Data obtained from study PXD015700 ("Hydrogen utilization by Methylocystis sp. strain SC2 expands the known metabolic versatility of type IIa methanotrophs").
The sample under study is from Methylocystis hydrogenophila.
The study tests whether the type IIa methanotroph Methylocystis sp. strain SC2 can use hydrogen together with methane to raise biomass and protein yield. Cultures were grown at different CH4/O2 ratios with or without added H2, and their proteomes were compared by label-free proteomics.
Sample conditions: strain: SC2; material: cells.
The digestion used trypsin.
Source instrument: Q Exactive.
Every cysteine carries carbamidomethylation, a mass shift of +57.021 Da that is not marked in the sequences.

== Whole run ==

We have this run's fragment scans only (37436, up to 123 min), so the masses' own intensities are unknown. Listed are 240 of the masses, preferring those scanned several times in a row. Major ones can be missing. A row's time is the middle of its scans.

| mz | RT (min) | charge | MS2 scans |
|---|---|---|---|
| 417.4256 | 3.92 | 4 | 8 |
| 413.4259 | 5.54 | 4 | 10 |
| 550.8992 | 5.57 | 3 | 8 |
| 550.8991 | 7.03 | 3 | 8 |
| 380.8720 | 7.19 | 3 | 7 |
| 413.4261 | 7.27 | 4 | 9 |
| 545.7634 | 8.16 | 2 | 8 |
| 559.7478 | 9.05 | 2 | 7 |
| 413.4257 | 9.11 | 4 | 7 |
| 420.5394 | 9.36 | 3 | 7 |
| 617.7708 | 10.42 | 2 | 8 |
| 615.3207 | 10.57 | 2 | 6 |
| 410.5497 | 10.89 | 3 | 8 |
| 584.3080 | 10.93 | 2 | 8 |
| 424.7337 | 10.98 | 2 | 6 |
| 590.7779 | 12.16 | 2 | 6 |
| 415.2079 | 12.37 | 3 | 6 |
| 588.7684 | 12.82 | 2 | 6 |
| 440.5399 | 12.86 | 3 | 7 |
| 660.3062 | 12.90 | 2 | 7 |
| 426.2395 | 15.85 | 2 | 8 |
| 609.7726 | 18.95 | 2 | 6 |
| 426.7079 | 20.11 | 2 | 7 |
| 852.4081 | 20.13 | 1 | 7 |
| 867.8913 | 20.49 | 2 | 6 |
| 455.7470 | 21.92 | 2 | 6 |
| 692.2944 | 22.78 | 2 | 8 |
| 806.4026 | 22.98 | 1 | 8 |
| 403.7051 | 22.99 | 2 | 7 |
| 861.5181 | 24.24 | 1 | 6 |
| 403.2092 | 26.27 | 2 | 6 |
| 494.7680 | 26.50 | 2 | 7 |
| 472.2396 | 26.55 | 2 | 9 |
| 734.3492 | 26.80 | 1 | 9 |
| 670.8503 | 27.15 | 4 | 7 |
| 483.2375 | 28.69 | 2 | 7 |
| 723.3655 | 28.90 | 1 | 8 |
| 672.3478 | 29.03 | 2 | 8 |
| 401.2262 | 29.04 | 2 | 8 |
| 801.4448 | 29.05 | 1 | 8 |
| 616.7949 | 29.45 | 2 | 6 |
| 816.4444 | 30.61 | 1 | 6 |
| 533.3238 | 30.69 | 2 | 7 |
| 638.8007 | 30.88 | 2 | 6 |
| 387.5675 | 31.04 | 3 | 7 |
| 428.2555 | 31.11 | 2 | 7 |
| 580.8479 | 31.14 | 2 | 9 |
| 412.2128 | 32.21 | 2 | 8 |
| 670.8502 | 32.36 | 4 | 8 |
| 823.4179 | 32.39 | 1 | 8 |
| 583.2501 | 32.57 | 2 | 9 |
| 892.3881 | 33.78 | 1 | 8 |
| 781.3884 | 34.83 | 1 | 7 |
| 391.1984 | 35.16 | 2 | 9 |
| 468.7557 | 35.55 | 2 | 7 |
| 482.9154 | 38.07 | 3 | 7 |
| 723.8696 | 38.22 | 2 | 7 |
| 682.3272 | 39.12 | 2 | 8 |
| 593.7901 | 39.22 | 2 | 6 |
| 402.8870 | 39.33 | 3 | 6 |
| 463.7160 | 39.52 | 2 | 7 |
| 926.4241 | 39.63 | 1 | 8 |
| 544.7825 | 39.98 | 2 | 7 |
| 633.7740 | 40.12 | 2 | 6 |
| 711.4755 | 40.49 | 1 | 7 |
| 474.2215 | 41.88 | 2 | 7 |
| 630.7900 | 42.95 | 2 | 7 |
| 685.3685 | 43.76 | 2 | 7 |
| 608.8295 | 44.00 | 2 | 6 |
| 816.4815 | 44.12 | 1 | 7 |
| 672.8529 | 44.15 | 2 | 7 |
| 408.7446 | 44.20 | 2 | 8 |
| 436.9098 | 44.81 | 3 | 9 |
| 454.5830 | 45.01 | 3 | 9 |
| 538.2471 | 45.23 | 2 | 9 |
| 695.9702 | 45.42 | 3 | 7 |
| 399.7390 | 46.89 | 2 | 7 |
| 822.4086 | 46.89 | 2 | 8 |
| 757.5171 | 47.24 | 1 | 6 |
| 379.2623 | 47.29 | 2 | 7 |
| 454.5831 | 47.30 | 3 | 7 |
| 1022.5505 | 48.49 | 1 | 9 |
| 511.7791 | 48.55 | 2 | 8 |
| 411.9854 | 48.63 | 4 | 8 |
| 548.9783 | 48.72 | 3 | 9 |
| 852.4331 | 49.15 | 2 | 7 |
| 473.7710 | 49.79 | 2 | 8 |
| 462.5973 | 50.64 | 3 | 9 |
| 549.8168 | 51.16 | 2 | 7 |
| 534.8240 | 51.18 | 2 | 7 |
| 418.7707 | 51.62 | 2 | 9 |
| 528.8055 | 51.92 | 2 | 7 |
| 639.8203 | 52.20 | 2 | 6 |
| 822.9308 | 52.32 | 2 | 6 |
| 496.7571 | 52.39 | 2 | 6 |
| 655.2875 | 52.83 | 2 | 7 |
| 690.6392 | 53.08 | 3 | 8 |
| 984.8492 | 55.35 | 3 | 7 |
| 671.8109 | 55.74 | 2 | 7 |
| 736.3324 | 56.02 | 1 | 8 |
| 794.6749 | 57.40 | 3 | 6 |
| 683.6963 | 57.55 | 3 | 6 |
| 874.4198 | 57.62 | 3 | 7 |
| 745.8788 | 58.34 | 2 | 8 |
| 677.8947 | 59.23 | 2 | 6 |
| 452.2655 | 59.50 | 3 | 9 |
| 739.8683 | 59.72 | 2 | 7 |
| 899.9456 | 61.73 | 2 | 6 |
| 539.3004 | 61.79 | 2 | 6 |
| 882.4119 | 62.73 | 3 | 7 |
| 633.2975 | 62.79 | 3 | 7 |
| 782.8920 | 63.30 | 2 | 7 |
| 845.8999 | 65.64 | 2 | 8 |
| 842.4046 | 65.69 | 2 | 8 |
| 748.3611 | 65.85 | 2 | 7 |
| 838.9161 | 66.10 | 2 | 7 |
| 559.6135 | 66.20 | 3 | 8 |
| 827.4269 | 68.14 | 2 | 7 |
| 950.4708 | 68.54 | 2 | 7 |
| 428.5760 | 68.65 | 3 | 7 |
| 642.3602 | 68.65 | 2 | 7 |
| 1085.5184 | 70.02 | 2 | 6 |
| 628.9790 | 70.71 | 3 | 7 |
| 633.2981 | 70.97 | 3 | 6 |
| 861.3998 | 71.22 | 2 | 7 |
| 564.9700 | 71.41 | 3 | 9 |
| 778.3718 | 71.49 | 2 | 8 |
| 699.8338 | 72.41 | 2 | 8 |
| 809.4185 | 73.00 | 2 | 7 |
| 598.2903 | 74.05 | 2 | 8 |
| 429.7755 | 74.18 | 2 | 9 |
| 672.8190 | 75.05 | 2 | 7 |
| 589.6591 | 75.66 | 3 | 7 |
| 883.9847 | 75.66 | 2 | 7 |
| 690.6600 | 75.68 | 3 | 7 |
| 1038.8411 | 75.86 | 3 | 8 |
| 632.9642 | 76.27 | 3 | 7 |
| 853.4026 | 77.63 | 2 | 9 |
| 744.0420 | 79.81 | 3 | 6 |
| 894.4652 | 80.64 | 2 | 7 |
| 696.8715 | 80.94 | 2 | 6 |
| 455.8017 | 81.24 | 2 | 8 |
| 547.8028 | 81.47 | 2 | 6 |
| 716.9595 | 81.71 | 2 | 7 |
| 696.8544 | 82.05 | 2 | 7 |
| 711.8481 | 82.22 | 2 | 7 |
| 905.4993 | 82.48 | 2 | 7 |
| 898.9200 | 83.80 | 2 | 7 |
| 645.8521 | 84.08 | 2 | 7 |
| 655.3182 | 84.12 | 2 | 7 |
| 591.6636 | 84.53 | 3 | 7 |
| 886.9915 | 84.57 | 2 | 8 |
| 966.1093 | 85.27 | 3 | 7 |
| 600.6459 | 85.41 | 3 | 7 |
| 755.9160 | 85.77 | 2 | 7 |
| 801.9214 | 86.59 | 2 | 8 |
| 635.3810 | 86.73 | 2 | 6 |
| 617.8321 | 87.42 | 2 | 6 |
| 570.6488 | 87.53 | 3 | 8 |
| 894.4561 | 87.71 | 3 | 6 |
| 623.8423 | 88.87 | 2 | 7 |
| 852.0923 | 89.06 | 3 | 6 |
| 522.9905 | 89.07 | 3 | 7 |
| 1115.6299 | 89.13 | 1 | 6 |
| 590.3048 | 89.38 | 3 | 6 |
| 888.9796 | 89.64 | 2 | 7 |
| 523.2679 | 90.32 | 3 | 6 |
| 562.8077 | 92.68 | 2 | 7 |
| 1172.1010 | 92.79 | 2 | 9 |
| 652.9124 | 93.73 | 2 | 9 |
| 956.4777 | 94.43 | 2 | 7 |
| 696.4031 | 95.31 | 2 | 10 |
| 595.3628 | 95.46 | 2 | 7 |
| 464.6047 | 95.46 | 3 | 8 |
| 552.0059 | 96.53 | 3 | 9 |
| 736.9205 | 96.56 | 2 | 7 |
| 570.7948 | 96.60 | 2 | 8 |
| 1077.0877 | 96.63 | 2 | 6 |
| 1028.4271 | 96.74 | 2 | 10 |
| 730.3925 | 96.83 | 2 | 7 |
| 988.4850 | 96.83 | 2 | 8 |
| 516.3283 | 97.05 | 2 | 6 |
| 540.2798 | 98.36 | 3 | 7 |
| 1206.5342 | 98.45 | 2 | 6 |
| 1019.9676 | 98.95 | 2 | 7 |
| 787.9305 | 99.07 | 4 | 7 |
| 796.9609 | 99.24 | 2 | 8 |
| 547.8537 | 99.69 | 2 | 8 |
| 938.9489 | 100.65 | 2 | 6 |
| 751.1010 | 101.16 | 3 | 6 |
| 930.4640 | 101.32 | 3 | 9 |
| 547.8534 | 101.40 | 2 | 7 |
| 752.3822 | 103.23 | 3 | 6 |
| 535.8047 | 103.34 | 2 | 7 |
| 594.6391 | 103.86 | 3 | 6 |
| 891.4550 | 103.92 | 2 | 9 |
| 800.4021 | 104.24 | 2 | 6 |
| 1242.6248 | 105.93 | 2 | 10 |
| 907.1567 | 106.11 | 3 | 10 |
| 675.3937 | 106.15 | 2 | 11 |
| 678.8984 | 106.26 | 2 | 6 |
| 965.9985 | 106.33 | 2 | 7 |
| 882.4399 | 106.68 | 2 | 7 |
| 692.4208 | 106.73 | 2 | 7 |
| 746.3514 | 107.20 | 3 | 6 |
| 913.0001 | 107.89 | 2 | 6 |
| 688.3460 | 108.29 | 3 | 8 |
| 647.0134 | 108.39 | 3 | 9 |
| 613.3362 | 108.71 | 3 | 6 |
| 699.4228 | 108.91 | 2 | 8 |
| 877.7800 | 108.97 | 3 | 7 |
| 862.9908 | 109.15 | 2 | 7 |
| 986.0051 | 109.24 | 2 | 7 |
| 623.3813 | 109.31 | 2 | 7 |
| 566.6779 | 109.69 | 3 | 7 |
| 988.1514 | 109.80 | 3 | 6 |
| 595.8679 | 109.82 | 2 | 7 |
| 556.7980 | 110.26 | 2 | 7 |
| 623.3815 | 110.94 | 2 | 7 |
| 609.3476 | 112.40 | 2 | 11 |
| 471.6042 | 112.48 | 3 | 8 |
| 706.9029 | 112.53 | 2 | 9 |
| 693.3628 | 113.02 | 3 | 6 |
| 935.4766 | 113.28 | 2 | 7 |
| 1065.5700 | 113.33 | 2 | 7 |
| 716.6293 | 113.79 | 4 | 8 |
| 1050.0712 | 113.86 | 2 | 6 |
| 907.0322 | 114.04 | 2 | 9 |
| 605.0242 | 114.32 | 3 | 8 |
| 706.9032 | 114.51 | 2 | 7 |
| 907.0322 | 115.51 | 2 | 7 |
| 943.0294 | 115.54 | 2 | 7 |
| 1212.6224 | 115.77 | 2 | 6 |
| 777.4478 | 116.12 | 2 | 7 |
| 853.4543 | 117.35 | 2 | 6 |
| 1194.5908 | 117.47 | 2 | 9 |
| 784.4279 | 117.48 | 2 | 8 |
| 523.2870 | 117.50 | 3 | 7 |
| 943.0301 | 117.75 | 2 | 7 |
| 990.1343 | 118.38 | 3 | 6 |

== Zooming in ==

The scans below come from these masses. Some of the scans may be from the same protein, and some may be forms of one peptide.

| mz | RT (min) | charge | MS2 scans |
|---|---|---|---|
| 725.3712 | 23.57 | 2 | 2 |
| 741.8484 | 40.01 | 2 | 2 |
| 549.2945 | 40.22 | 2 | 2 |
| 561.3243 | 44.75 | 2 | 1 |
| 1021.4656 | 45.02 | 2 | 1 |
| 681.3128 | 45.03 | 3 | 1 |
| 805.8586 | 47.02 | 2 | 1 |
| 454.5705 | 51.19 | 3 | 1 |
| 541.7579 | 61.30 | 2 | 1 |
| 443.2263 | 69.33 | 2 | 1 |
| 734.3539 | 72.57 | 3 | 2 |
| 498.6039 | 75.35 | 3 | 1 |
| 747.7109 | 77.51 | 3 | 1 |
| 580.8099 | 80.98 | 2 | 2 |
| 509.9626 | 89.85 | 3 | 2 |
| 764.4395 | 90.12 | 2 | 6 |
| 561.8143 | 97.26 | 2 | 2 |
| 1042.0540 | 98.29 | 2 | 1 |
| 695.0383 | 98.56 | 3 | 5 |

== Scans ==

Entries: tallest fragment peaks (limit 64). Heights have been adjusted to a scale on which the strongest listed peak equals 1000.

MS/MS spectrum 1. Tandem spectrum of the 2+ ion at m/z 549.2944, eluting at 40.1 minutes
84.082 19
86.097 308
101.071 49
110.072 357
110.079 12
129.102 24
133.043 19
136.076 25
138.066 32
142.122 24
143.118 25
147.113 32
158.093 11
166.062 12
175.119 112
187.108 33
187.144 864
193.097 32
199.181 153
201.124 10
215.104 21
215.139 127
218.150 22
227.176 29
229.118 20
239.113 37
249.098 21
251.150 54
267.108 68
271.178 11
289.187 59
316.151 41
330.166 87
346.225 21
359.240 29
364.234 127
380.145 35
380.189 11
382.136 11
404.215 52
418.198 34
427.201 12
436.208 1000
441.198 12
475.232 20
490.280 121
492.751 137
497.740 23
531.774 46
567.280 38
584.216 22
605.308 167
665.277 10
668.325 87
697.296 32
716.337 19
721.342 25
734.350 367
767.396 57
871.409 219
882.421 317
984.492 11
Top hit: LLHEDMAIR, 90%
Matched peaks:
86.097,imm L/I
110.072,imm H
158.093,y(1)-NH3
175.119,y(1)
199.181,a(2)
227.176,b(2)
239.113,HE-CO internal
249.098,HE-H2O internal
251.150,LH internal
267.108,HE internal
271.178,y(2)-NH3
346.225,b(3)-H2O
359.240,y(3)
364.234,b(3)
382.136,HED internal
427.201,y(7)-H2O(2+)
436.208,y(7)(2+)
490.280,y(4)
492.751,y(8)(2+)
605.308,y(5)
716.337,y(6)-H2O
734.350,y(6)
871.409,y(7)
984.492,y(8)
Apparently also in the isolation window: TIDVTYDAAK (2+, m/z 548.78): y(1) 147.113, b(2) 215.139, y(2) 218.150, y(3) 289.187, b(3) 330.166, y(4) 404.215, y(5) 567.280, y(6) 668.325, y(7) 767.396, y(8) 882.421

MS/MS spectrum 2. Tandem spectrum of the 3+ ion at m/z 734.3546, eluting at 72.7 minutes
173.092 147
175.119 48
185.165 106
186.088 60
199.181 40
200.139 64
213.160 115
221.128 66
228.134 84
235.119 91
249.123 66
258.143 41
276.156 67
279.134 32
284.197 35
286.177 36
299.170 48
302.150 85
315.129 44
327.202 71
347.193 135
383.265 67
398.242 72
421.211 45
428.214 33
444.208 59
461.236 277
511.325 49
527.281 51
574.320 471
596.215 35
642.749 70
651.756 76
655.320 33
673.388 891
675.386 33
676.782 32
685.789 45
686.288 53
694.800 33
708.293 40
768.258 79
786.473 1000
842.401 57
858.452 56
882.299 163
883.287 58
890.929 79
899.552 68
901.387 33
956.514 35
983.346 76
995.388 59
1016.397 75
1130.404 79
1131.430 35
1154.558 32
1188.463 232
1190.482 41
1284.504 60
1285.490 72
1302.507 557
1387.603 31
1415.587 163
Top hit: ATFTPHMDDGDNIIVINAEK, 99%
Matched peaks:
173.092,b(2)
185.165,IV-CO internal
186.088,NA internal
200.139,NI-CO internal
213.160,IV internal
221.128,TF-CO internal
228.134,NI internal
235.119,PH internal
249.123,TF internal
258.143,y(2)-H2O
276.156,y(2)
299.170,INA internal
302.150,b(3)-H2O
315.129,NAE internal
327.202,VIN internal
347.193,y(3)
398.242,VINA internal
421.211,b(4)
428.214,INAE internal
444.208,y(4)-NH3
461.236,y(4)
574.320,y(5)
596.215,PHMDD internal
642.749,b(12)-H2O(2+)
651.756,b(12)(2+)
655.320,b(6)
673.388,y(6)
708.293,b(13)(2+)
786.473,y(7)
842.401,y(15)(2+)
890.929,y(16)(2+)
899.552,y(8)
901.387,b(8)
1188.463,b(11)
1284.504,b(12)-H2O
1285.490,b(12)-NH3
1302.507,b(12)
1387.603,a(13)
1415.587,b(13)

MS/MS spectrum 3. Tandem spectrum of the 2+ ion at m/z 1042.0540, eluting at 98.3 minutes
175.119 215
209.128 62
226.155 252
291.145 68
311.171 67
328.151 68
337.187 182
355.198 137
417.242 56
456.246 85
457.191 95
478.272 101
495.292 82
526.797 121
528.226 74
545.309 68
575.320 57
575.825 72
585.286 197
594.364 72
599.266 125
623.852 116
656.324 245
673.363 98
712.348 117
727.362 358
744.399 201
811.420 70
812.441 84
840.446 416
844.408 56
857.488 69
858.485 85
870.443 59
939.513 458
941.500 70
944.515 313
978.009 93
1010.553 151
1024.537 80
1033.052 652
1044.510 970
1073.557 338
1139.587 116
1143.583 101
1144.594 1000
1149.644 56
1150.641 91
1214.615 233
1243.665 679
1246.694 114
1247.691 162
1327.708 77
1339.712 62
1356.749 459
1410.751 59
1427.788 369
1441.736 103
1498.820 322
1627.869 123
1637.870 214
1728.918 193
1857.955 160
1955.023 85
Top hit: KPETEAALVAESIAQQLER, 99%
Matched peaks:
175.119,y(1)
209.128,b(2)-NH3
226.155,b(2)
328.151,PET internal
337.187,b(3)-H2O
355.198,b(3)
417.242,y(3)
456.246,b(4)
457.191,PETE internal
528.226,PETEA internal
545.309,y(4)
585.286,b(5)
599.266,PETEAA internal
656.324,b(6)
673.363,y(5)
727.362,b(7)
744.399,y(6)
840.446,b(8)
857.488,y(7)
939.513,b(9)
944.515,y(8)
978.009,y(18)(2+)
1010.553,b(10)
1033.052,parent-H2O(2+)
1073.557,y(9)
1139.587,b(11)
1144.594,y(10)
1243.665,y(11)
1339.712,b(13)
1356.749,y(12)
1410.751,b(14)
1427.788,y(13)
1498.820,y(14)
1627.869,y(15)
1728.918,y(16)
1857.955,y(17)
1955.023,y(18)

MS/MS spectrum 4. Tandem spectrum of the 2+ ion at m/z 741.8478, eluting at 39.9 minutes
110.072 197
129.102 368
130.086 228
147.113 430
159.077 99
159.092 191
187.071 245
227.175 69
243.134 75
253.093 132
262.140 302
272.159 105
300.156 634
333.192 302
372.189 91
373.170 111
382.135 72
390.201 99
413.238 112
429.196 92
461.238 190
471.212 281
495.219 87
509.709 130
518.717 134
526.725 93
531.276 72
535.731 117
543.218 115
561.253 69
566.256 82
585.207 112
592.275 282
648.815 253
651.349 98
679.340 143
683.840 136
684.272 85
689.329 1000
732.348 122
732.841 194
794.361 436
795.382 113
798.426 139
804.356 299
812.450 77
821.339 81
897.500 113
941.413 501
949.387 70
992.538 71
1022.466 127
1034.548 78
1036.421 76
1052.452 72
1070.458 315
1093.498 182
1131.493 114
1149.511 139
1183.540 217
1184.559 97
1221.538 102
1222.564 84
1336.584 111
Top hit: GEILEHDPMAQDK, 99%
Matched peaks:
110.072,imm H
129.102,y(1)-H2O
130.086,y(1)-NH3
147.113,y(1)
159.077,a(2)
187.071,b(2)
227.175,IL internal
243.134,EI internal
253.093,HD internal
262.140,y(2)
272.159,a(3)
300.156,b(3)
372.189,y(3)-H2O
373.170,y(3)-NH3
382.135,EHD internal
390.201,y(3)
413.238,b(4)
461.238,y(4)
471.212,y(8)(2+)
495.219,LEHD internal
526.725,y(9)-H2O(2+)
535.731,y(9)(2+)
592.275,y(5)
648.815,y(11)(2+)
651.349,a(6)
679.340,b(6)
689.329,y(6)
732.841,parent-H2O(2+)
794.361,b(7)
804.356,y(7)
941.413,y(8)
1022.466,b(9)
1052.452,y(9)-H2O
1070.458,y(9)
1093.498,b(10)
1183.540,y(10)
1336.584,b(12)

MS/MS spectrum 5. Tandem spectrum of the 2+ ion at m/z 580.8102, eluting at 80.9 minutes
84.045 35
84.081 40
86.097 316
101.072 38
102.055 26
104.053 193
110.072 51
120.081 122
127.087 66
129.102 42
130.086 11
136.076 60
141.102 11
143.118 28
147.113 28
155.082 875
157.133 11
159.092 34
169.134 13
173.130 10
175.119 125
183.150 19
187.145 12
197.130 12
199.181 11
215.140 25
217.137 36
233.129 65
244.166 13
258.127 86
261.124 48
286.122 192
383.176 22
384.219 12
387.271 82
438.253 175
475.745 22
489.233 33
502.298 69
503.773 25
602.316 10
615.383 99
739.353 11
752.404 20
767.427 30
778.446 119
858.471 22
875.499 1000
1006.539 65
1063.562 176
Top hit: PGMPYLDIVR, 99%
Matched peaks:
86.097,imm L/I
104.053,imm M
127.087,a(2)
136.076,imm Y
155.082,b(2)
175.119,y(1)
233.129,PY-CO internal
258.127,a(3)
261.124,PY internal
286.122,b(3)
383.176,b(4)
387.271,y(3)
438.253,y(7)(2+)
489.233,PYLD internal
502.298,y(4)
503.773,y(8)(2+)
602.316,PYLDI internal
615.383,y(5)
778.446,y(6)
858.471,y(7)-NH3
875.499,y(7)
1006.539,y(8)
1063.562,y(9)

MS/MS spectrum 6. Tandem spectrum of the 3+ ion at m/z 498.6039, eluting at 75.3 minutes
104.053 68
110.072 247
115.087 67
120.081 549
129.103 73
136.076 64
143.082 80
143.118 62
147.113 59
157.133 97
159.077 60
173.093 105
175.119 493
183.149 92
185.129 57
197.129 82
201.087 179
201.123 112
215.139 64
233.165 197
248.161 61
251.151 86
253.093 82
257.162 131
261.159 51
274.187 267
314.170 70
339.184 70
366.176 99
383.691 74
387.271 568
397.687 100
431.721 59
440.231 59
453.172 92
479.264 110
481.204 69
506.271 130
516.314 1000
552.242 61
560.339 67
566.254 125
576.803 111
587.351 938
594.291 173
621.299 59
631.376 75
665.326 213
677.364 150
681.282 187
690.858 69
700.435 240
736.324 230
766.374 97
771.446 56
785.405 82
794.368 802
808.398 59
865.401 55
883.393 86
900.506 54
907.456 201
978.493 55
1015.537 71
Top hit: no confident match

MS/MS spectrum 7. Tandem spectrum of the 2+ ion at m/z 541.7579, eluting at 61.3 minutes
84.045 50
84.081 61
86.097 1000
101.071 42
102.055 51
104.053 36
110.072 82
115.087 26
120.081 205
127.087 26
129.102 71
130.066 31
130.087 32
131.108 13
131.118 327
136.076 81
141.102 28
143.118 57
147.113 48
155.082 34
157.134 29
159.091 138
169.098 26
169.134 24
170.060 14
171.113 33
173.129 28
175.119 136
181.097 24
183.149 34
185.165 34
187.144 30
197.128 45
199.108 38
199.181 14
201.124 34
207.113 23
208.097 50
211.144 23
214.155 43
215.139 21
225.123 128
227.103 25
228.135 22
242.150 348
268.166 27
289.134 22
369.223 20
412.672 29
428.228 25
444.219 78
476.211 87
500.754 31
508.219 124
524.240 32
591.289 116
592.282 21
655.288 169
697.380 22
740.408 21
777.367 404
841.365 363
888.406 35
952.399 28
Top hit: unidentified

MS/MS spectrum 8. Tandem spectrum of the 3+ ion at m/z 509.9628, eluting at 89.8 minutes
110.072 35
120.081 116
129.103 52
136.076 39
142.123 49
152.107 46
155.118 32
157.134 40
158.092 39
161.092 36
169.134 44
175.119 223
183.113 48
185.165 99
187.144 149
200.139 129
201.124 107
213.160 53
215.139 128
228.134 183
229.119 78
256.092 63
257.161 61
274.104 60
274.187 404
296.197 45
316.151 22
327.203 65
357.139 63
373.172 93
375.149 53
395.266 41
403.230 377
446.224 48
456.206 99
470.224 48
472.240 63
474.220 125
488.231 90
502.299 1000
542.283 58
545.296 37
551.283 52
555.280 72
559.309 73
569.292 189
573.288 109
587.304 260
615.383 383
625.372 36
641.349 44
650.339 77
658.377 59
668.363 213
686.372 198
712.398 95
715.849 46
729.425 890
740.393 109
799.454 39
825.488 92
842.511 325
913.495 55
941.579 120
Top hit: LTGSEVVINIVEVR, 99%
Matched peaks:
158.092,y(1)-NH3
175.119,y(1)
185.165,VI-CO internal
187.144,a(2)
200.139,IN-CO internal
201.124,EV-CO internal
213.160,VI internal
215.139,b(2)
228.134,IN internal
229.119,EV internal
256.092,GSE-H2O internal
257.161,y(2)-NH3
274.104,GSE internal
274.187,y(2)
316.151,SEV internal
327.203,VIN internal
373.172,GSEV internal
375.149,TGSE internal
403.230,y(3)
470.224,b(5)-H2O
488.231,b(5)
502.299,y(4)
559.309,a(6)
569.292,b(6)-H2O
587.304,b(6)
615.383,y(5)
658.377,a(7)
668.363,b(7)-H2O
686.372,b(7)
712.398,y(6)-NH3
729.425,y(6)
799.454,b(8)
825.488,y(7)-NH3
842.511,y(7)
913.495,b(9)
941.579,y(8)

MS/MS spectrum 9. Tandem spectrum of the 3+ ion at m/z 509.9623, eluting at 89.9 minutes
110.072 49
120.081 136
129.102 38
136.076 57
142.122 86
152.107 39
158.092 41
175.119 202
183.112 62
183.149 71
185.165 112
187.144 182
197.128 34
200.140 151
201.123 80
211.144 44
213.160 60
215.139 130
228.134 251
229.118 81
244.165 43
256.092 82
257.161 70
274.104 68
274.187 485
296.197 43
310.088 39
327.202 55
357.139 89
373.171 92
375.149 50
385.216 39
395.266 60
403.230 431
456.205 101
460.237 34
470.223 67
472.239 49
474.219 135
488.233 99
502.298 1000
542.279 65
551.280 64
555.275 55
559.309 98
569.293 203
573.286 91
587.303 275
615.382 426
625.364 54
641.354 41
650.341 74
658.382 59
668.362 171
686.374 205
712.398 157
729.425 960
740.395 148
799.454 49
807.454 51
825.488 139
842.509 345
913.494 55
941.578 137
The same precursor as scan 8 and at about the same time. The peaks in common include that scan's y(1), y(2), y(3), y(4), y(5), y(6), y(7) and y(8).
Top hit: LTGSEVVINIVEVR, 99%
Matched peaks:
158.092,y(1)-NH3
175.119,y(1)
185.165,VI-CO internal
187.144,a(2)
197.128,b(2)-H2O
200.140,IN-CO internal
201.123,EV-CO internal
213.160,VI internal
215.139,b(2)
228.134,IN internal
229.118,EV internal
244.165,a(3)
256.092,GSE-H2O internal
257.161,y(2)-NH3
274.104,GSE internal
274.187,y(2)
327.202,VIN internal
373.171,GSEV internal
375.149,TGSE internal
385.216,y(3)-H2O
403.230,y(3)
460.237,a(5)
470.223,b(5)-H2O
488.233,b(5)
502.298,y(4)
559.309,a(6)
569.293,b(6)-H2O
587.303,b(6)
615.382,y(5)
668.362,b(7)-H2O
686.374,b(7)
712.398,y(6)-NH3
729.425,y(6)
799.454,b(8)
825.488,y(7)-NH3
842.509,y(7)
913.494,b(9)
941.578,y(8)

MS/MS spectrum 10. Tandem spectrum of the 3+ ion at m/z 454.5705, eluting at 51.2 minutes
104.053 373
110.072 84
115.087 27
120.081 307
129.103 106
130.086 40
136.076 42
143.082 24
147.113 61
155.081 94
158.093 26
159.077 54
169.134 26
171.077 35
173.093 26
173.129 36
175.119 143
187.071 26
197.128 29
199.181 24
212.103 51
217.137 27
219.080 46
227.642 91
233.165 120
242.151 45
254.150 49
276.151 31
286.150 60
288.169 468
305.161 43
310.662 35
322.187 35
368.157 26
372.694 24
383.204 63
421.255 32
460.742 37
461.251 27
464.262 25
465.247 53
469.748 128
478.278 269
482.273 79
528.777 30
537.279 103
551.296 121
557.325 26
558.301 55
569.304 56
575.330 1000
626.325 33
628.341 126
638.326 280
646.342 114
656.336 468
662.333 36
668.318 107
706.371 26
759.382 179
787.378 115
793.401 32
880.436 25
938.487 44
Top hit: REPVSSMPGVFR, 99%
Matched peaks:
104.053,imm M
120.081,imm F
155.081,PG internal
158.093,y(1)-NH3
169.134,PV-CO internal
175.119,y(1)
197.128,PV internal
219.080,SM internal
254.150,PGV internal
276.151,b(5)-H2O(2+)
286.150,b(2)
288.169,y(5)(2+)
305.161,y(2)-NH3
322.187,y(2)
383.204,b(3)
421.255,y(3)
461.251,y(4)-NH3
464.262,b(4)-H2O
465.247,b(4)-NH3
478.278,y(4)
482.273,b(4)
551.296,b(5)-H2O
558.301,y(5)-NH3
569.304,b(5)
575.330,y(5)
628.341,a(6)
638.326,b(6)-H2O
656.336,b(6)
706.371,y(6)
759.382,a(7)
787.378,b(7)
793.401,y(7)
880.436,y(8)

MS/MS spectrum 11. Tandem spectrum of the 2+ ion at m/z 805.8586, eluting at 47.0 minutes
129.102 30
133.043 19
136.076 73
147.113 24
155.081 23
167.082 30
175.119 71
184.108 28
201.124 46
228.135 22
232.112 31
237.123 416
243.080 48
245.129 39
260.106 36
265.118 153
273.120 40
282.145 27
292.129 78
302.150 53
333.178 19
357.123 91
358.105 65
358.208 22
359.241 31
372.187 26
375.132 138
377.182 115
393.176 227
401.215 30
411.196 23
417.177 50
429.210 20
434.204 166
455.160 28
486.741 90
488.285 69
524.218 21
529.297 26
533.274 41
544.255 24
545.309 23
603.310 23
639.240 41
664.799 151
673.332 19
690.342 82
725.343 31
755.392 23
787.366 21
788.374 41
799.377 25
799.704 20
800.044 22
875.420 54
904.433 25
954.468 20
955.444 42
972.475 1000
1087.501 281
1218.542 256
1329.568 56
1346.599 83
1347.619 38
Top hit: TYQMDPANSDEALR, 99%
Matched peaks:
136.076,imm Y
175.119,y(1)
232.112,QM-CO internal
237.123,a(2)
260.106,QM internal
265.118,b(2)
273.120,ANS internal
292.129,YQ internal
359.241,y(3)
375.132,QMD internal
393.176,b(3)
429.210,y(8)-H2O(2+)
486.741,y(9)(2+)
488.285,y(4)
524.218,b(4)
544.255,y(10)(2+)
603.310,y(5)
639.240,b(5)
664.799,y(12)-H2O(2+)
690.342,y(6)
875.420,y(8)
954.468,y(9)-H2O
955.444,y(9)-NH3
972.475,y(9)
1087.501,y(10)
1218.542,y(11)
1329.568,y(12)-NH3
1346.599,y(12)

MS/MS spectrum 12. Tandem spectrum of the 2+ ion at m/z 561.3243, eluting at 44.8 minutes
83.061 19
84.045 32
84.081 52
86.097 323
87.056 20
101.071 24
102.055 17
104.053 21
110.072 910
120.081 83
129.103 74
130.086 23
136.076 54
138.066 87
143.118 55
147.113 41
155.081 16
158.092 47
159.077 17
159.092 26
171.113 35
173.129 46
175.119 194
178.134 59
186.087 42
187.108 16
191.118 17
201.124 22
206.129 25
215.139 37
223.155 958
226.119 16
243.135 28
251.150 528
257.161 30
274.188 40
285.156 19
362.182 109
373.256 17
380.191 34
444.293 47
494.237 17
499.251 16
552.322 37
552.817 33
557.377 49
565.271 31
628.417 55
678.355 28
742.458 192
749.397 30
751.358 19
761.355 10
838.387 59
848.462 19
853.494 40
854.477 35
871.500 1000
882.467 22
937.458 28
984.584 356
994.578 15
Top hit: HIENALAVVR, 99%
Matched peaks:
84.045,imm E-H2O
86.097,imm L/I
87.056,imm N
102.055,imm E
110.072,imm H
143.118,AV-CO internal
158.092,y(1)-NH3
171.113,AV internal
175.119,y(1)
215.139,IE-CO internal
223.155,a(2)
243.135,IE internal
251.150,b(2)
257.161,y(2)-NH3
274.188,y(2)
362.182,b(3)-H2O
373.256,y(3)
380.191,b(3)
444.293,y(4)
494.237,b(4)
552.322,parent-H2O(2+)
552.817,parent-NH3(2+)
557.377,y(5)
565.271,b(5)
628.417,y(6)
678.355,b(6)
742.458,y(7)
749.397,b(7)
848.462,b(8)
853.494,y(8)-H2O
854.477,y(8)-NH3
871.500,y(8)
984.584,y(9)
Apparently also in the isolation window: NAVSTGTMWR (2+, m/z 561.77): b(2) 186.087, b(3) 285.156, y(6) 751.358, y(7) 838.387, y(8) 937.458

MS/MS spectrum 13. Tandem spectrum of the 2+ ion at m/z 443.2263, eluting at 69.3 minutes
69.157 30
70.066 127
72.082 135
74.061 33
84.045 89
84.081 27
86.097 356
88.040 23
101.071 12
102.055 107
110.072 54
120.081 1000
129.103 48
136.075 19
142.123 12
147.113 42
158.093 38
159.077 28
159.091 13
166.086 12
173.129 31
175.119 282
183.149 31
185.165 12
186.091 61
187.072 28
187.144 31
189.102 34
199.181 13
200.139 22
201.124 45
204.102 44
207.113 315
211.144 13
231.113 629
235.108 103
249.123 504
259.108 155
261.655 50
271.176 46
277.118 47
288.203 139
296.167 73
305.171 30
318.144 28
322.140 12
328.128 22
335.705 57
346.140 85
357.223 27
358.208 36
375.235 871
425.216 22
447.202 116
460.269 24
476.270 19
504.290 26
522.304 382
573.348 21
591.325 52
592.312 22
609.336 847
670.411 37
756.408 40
Top hit: EFSFSLR, 99%
Matched peaks:
84.045,imm E-H2O
86.097,imm L/I
102.055,a(1)
120.081,imm F
158.093,y(1)-NH3
173.129,SL-CO internal
175.119,y(1)
201.124,SL internal
207.113,FS-CO internal
235.108,FS internal
249.123,a(2)
259.108,b(2)-H2O
261.655,y(4)(2+)
271.176,y(2)-NH3
277.118,b(2)
288.203,y(2)
296.167,y(5)-H2O(2+)
305.171,y(5)(2+)
322.140,SFS internal
346.140,b(3)-H2O
357.223,y(3)-H2O
358.208,y(3)-NH3
375.235,y(3)
504.290,y(4)-H2O
522.304,y(4)
591.325,y(5)-H2O
592.312,y(5)-NH3
609.336,y(5)
756.408,y(6)

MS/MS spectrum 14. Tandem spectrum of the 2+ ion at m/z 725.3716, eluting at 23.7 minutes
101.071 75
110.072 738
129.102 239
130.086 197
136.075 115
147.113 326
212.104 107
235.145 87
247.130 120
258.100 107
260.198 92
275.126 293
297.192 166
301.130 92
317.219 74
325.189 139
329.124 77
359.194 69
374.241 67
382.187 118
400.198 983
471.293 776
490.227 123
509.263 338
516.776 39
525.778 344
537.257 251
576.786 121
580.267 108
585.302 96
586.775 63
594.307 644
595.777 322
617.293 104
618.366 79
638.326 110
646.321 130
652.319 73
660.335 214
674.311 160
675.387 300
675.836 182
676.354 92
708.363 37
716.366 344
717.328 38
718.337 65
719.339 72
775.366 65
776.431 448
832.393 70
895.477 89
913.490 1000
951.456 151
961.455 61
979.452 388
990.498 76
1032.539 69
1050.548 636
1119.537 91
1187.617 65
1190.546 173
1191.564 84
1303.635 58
Top hit: VYHHHTGFPGGIK, 99%
Matched peaks:
110.072,imm H
129.102,y(1)-H2O
130.086,y(1)-NH3
136.075,imm Y
147.113,y(1)
212.104,PGG internal
235.145,a(2)
247.130,HH-CO internal
260.198,y(2)
275.126,HH internal
301.130,YH internal
317.219,y(3)
325.189,PGGI internal
374.241,y(4)
382.187,b(3)-H2O
400.198,b(3)
471.293,y(5)
490.227,b(8)(2+)
509.263,a(4)
516.776,y(10)-H2O(2+)
525.778,y(10)(2+)
537.257,b(4)
585.302,y(11)-H2O(2+)
586.775,b(11)-H2O(2+)
594.307,y(11)(2+)
595.777,b(11)(2+)
618.366,y(6)
646.321,a(5)
652.319,b(12)(2+)
674.311,b(5)
675.387,y(7)
675.836,y(12)(2+)
716.366,parent-H2O(2+)
775.366,b(6)
776.431,y(8)
832.393,b(7)
895.477,y(9)-H2O
913.490,y(9)
951.456,a(8)
961.455,b(8)-H2O
979.452,b(8)
1032.539,y(10)-H2O
1050.548,y(10)
1187.617,y(11)
1190.546,b(11)
1303.635,b(12)

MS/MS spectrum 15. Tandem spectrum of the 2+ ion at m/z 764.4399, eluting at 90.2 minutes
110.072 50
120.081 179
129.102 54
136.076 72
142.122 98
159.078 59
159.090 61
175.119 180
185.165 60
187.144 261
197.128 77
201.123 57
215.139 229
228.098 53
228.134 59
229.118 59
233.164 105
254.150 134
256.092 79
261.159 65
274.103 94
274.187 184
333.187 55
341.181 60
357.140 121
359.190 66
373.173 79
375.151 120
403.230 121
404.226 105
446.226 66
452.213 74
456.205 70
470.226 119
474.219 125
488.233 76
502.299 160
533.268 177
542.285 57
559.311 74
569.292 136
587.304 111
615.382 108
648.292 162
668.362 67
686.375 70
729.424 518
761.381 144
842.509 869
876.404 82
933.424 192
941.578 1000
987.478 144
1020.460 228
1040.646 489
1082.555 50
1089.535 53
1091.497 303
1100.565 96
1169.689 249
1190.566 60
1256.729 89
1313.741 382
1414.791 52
Same neutral mass as scan 9, in a different charge state and at about the same time. The peaks in common include scan 9's y(1), y(2), y(3), y(4), y(5), y(6), y(7) and y(8).
Top hit: LTGSEVVINIVEVR, 99%
Matched peaks:
159.078,TG internal
175.119,y(1)
187.144,a(2)
197.128,b(2)-H2O
201.123,EV-CO internal
215.139,b(2)
228.134,IN internal
229.118,EV internal
254.150,b(3)-H2O
256.092,GSE-H2O internal
274.103,GSE internal
274.187,y(2)
341.181,b(4)-H2O
359.190,b(4)
373.173,GSEV internal
375.151,TGSE internal
403.230,y(3)
470.226,b(5)-H2O
488.233,b(5)
502.299,y(4)
559.311,a(6)
569.292,b(6)-H2O
587.304,b(6)
615.382,y(5)
668.362,b(7)-H2O
686.375,b(7)
729.424,y(6)
842.509,y(7)
941.578,y(8)
1040.646,y(9)
1169.689,y(10)
1256.729,y(11)
1313.741,y(12)
1414.791,y(13)

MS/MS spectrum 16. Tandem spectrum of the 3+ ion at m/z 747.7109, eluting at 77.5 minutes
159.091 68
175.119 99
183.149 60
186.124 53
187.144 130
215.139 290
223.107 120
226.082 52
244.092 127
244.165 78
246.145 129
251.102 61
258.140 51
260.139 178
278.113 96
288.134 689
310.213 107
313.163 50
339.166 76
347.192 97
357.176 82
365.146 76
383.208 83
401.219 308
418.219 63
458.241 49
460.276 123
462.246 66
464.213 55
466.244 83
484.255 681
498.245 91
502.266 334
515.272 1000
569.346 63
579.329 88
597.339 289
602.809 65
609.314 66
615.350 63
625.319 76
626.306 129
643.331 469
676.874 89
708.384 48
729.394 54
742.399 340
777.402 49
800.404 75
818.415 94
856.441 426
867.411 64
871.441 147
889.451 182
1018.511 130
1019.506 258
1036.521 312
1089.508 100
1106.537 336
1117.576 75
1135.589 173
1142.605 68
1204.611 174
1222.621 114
Top hit: unassigned

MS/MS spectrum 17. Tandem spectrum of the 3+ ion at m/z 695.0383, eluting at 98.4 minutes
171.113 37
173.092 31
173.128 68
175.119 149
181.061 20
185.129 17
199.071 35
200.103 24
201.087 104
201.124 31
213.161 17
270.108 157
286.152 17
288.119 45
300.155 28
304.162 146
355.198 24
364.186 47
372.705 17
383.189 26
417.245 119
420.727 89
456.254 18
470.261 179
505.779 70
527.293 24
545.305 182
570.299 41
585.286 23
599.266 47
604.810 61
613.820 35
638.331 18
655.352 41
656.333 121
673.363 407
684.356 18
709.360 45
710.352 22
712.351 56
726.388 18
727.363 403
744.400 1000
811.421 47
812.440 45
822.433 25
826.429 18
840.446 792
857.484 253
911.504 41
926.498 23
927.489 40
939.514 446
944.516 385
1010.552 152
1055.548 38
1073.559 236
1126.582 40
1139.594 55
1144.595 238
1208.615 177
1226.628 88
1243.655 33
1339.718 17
Same neutral mass as scan 3, in a different charge state and at about the same time. The peaks in common include scan 3's y(4), y(5), y(6), y(7), y(8), y(9), y(10) and y(11).
Top hit: KPETEAALVAESIAQQLER, 99%
Matched peaks:
171.113,VA internal
173.092,EA-CO internal
173.128,SI-CO internal
175.119,y(1)
185.129,AL internal
200.103,AQ internal
201.087,EA internal
201.124,SI internal
213.161,LV internal
270.108,AES-H2O internal
286.152,y(2)-H2O
288.119,AES internal
300.155,VAE internal
304.162,y(2)
355.198,b(3)
364.186,b(7)(2+)
372.705,y(6)(2+)
417.245,y(3)
420.727,b(8)(2+)
470.261,b(9)(2+)
505.779,b(10)(2+)
527.293,y(4)-H2O
545.305,y(4)
570.299,b(11)(2+)
585.286,b(5)
599.266,PETEAA internal
604.810,b(12)-H2O(2+)
613.820,b(12)(2+)
655.352,y(5)-H2O
673.363,y(5)
726.388,y(6)-H2O
727.363,b(7)
744.400,y(6)
822.433,b(8)-H2O
840.446,b(8)
857.484,y(7)
926.498,y(8)-H2O
927.489,y(8)-NH3
939.514,b(9)
944.516,y(8)
1010.552,b(10)
1055.548,y(9)-H2O
1073.559,y(9)
1126.582,y(10)-H2O
1139.594,b(11)
1144.595,y(10)
1208.615,b(12)-H2O
1226.628,b(12)
1243.655,y(11)
1339.718,b(13)

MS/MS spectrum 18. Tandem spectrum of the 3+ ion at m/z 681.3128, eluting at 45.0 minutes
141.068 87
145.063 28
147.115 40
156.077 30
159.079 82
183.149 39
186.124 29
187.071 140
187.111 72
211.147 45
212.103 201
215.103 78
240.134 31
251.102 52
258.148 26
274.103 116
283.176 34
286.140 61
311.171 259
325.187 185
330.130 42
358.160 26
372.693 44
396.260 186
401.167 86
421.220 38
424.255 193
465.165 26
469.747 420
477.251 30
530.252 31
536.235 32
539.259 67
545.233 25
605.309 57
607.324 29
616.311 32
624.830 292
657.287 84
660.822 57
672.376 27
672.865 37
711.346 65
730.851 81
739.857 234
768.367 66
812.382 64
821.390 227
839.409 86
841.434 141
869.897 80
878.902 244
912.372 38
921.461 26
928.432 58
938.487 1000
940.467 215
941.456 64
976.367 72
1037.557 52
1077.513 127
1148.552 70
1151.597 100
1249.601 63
Top hit: ADVDYGTATAHTAYGACGIK, 99%
Matched peaks:
147.115,y(1)
159.079,a(2)
187.071,b(2)
258.148,a(3)
286.140,b(3)
330.130,DVD internal
401.167,b(4)
477.251,y(4)
530.252,y(10)-H2O(2+)
539.259,y(10)(2+)
605.309,y(6)
660.822,y(13)(2+)
711.346,y(14)(2+)
730.851,y(15)-H2O(2+)
739.857,y(15)(2+)
768.367,y(7)
812.382,y(16)-H2O(2+)
821.390,y(16)(2+)
839.409,y(8)
869.897,y(17)-H2O(2+)
878.902,y(17)(2+)
928.432,y(18)(2+)
1077.513,y(10)
1148.552,y(11)
1249.601,y(12)
Apparently also in the isolation window: IPNVPPHTVTMR (2+, m/z 681.37): b(3) 325.187, b(4) 424.255, y(5) 607.324, y(7) 841.434, y(8) 938.487, y(9) 1037.557, y(10) 1151.597

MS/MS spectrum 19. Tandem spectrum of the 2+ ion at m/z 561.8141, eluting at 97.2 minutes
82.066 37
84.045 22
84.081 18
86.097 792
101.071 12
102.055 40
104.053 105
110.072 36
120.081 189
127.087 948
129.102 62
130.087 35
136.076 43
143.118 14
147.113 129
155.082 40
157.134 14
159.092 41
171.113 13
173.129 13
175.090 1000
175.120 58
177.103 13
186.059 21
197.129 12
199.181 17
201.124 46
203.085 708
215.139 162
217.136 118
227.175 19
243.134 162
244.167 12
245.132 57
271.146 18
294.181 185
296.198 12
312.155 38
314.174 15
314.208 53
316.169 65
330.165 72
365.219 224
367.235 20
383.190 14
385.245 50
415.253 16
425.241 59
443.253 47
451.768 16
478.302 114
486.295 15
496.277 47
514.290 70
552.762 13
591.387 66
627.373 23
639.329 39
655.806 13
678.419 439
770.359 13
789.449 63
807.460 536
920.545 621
Top hit: AMLESLLAFK, 99%
Matched peaks:
84.045,imm E-H2O
84.081,imm K-NH3
86.097,imm L/I
102.055,imm E
104.053,imm M
120.081,imm F
129.102,y(1)-H2O
130.087,y(1)-NH3
147.113,y(1)
173.129,SL-CO internal
175.090,a(2)
199.181,LL-CO internal
201.124,SL internal
203.085,b(2)
215.139,LE-CO internal
217.136,ML-CO internal
227.175,LL internal
243.134,LE internal
245.132,ML internal
294.181,y(2)
296.198,y(5)(2+)
312.155,LES-H2O internal
314.208,SLL internal
316.169,b(3)
330.165,LES internal
365.219,y(3)
385.245,SLLA internal
443.253,LESL internal
451.768,y(8)-H2O(2+)
478.302,y(4)
591.387,y(5)
678.419,y(6)
789.449,y(7)-H2O
807.460,y(7)
920.545,y(8)

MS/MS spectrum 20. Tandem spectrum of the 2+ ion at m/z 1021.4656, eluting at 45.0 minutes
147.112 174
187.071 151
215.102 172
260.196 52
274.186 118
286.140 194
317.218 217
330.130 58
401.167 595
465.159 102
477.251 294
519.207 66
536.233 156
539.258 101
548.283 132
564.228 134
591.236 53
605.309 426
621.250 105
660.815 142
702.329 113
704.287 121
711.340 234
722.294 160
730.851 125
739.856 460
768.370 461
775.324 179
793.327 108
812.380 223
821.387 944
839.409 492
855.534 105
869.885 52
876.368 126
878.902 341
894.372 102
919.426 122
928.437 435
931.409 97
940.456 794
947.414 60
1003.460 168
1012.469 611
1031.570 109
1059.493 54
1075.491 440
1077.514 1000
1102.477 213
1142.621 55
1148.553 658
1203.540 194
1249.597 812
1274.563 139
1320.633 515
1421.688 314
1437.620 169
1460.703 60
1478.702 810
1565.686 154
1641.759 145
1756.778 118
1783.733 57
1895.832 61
Same neutral mass as scan 18, at another charge and at about the same time. Recurring here: that scan's y(11), y(12), y(13)(2+), y(14)(2+), y(15)(2+), y(16)(2+), y(17)(2+) and y(18)(2+).
Top hit: ADVDYGTATAHTAYGACGIK, 99%
Matched peaks:
147.112,y(1)
187.071,b(2)
215.102,DV internal
260.196,y(2)
286.140,b(3)
317.218,y(3)
330.130,DVD internal
401.167,b(4)
477.251,y(4)
536.233,a(5)
539.258,y(10)(2+)
548.283,y(5)
564.228,b(5)
605.309,y(6)
621.250,b(6)
660.815,y(13)(2+)
702.329,y(14)-H2O(2+)
704.287,b(7)-H2O
711.340,y(14)(2+)
722.294,b(7)
730.851,y(15)-H2O(2+)
739.856,y(15)(2+)
768.370,y(7)
775.324,b(8)-H2O
793.327,b(8)
812.380,y(16)-H2O(2+)
821.387,y(16)(2+)
839.409,y(8)
869.885,y(17)-H2O(2+)
876.368,b(9)-H2O
878.902,y(17)(2+)
894.372,b(9)
919.426,y(18)-H2O(2+)
928.437,y(18)(2+)
940.456,y(9)
947.414,b(10)-H2O
1012.469,parent-H2O(2+)
1059.493,y(10)-H2O
1077.514,y(10)
1102.477,b(11)
1148.553,y(11)
1203.540,b(12)
1249.597,y(12)
1274.563,b(13)
1320.633,y(13)
1421.688,y(14)
1437.620,b(14)
1460.703,y(15)-H2O
1478.702,y(15)
1565.686,b(16)
1641.759,y(16)
1756.778,y(17)
1895.832,b(19)

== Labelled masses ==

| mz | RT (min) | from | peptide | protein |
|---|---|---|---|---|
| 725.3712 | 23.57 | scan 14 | VYHHHTGFPGGIK | rplM |
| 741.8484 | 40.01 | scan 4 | GEILEHDPMAQDK | rpsC |
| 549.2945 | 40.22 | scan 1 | LLHEDMAIR | rpsC |
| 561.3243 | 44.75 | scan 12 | HIENALAVVR | thioredoxin-dependent peroxiredoxin (A0ABX6EJC1) |
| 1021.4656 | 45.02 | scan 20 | ADVDYGTATAHTAYGACGIK | rpsC |
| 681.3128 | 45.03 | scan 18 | ADVDYGTATAHTAYGACGIK | rpsC |
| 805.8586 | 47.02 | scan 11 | TYQMDPANSDEALR | hemB |
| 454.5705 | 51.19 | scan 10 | REPVSSMPGVFR | hemB |
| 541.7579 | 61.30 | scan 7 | unknown | - |
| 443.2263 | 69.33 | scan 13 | EFSFSLR | thioredoxin-dependent peroxiredoxin (A0ABX6EJC1) |
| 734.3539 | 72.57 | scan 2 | ATFTPHMDDGDNIIVINAEK | rplM |
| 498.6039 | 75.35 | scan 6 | unknown | - |
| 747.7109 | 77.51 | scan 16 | unknown | - |
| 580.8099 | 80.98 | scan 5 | PGMPYLDIVR | hemB |
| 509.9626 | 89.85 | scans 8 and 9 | LTGSEVVINIVEVR | rpsC |
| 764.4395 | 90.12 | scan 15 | LTGSEVVINIVEVR | rpsC |
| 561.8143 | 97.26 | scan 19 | AMLESLLAFK | hemB |
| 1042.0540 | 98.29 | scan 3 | KPETEAALVAESIAQQLER | rpsC |
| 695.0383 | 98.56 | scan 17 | KPETEAALVAESIAQQLER | rpsC |

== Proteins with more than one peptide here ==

- Scans 1, 3, 4, 8, 9, 15, 17, 18 and 20: 5 peptides of Small ribosomal subunit protein uS3 (rpsC, A0A3G8M865, Methylocystis rosea). These scans cover residues 32-40, 94-126, 180-199 and 205-217 of its 249 residues.
- Scans 2 and 14: 2 peptides of Large ribosomal subunit protein uL13 (rplM, A0A3G8M262, Methylocystis rosea). These scans cover residues 44-63 and 75-87 of its 156 residues.
- Scans 5, 10, 11 and 19: 4 peptides of Delta-aminolevulinic acid dehydratase (hemB, A0ABX6ELS1, Methylocystis rosea). These scans cover residues 56-67, 234-247, 264-273 and 309-318 of its 341 residues.
- Scans 12 and 13: 2 peptides of thioredoxin-dependent peroxiredoxin (F7D13_13020, A0ABX6EJC1, Methylocystis rosea). These scans cover residues 40-46 and 164-173 of its 181 residues.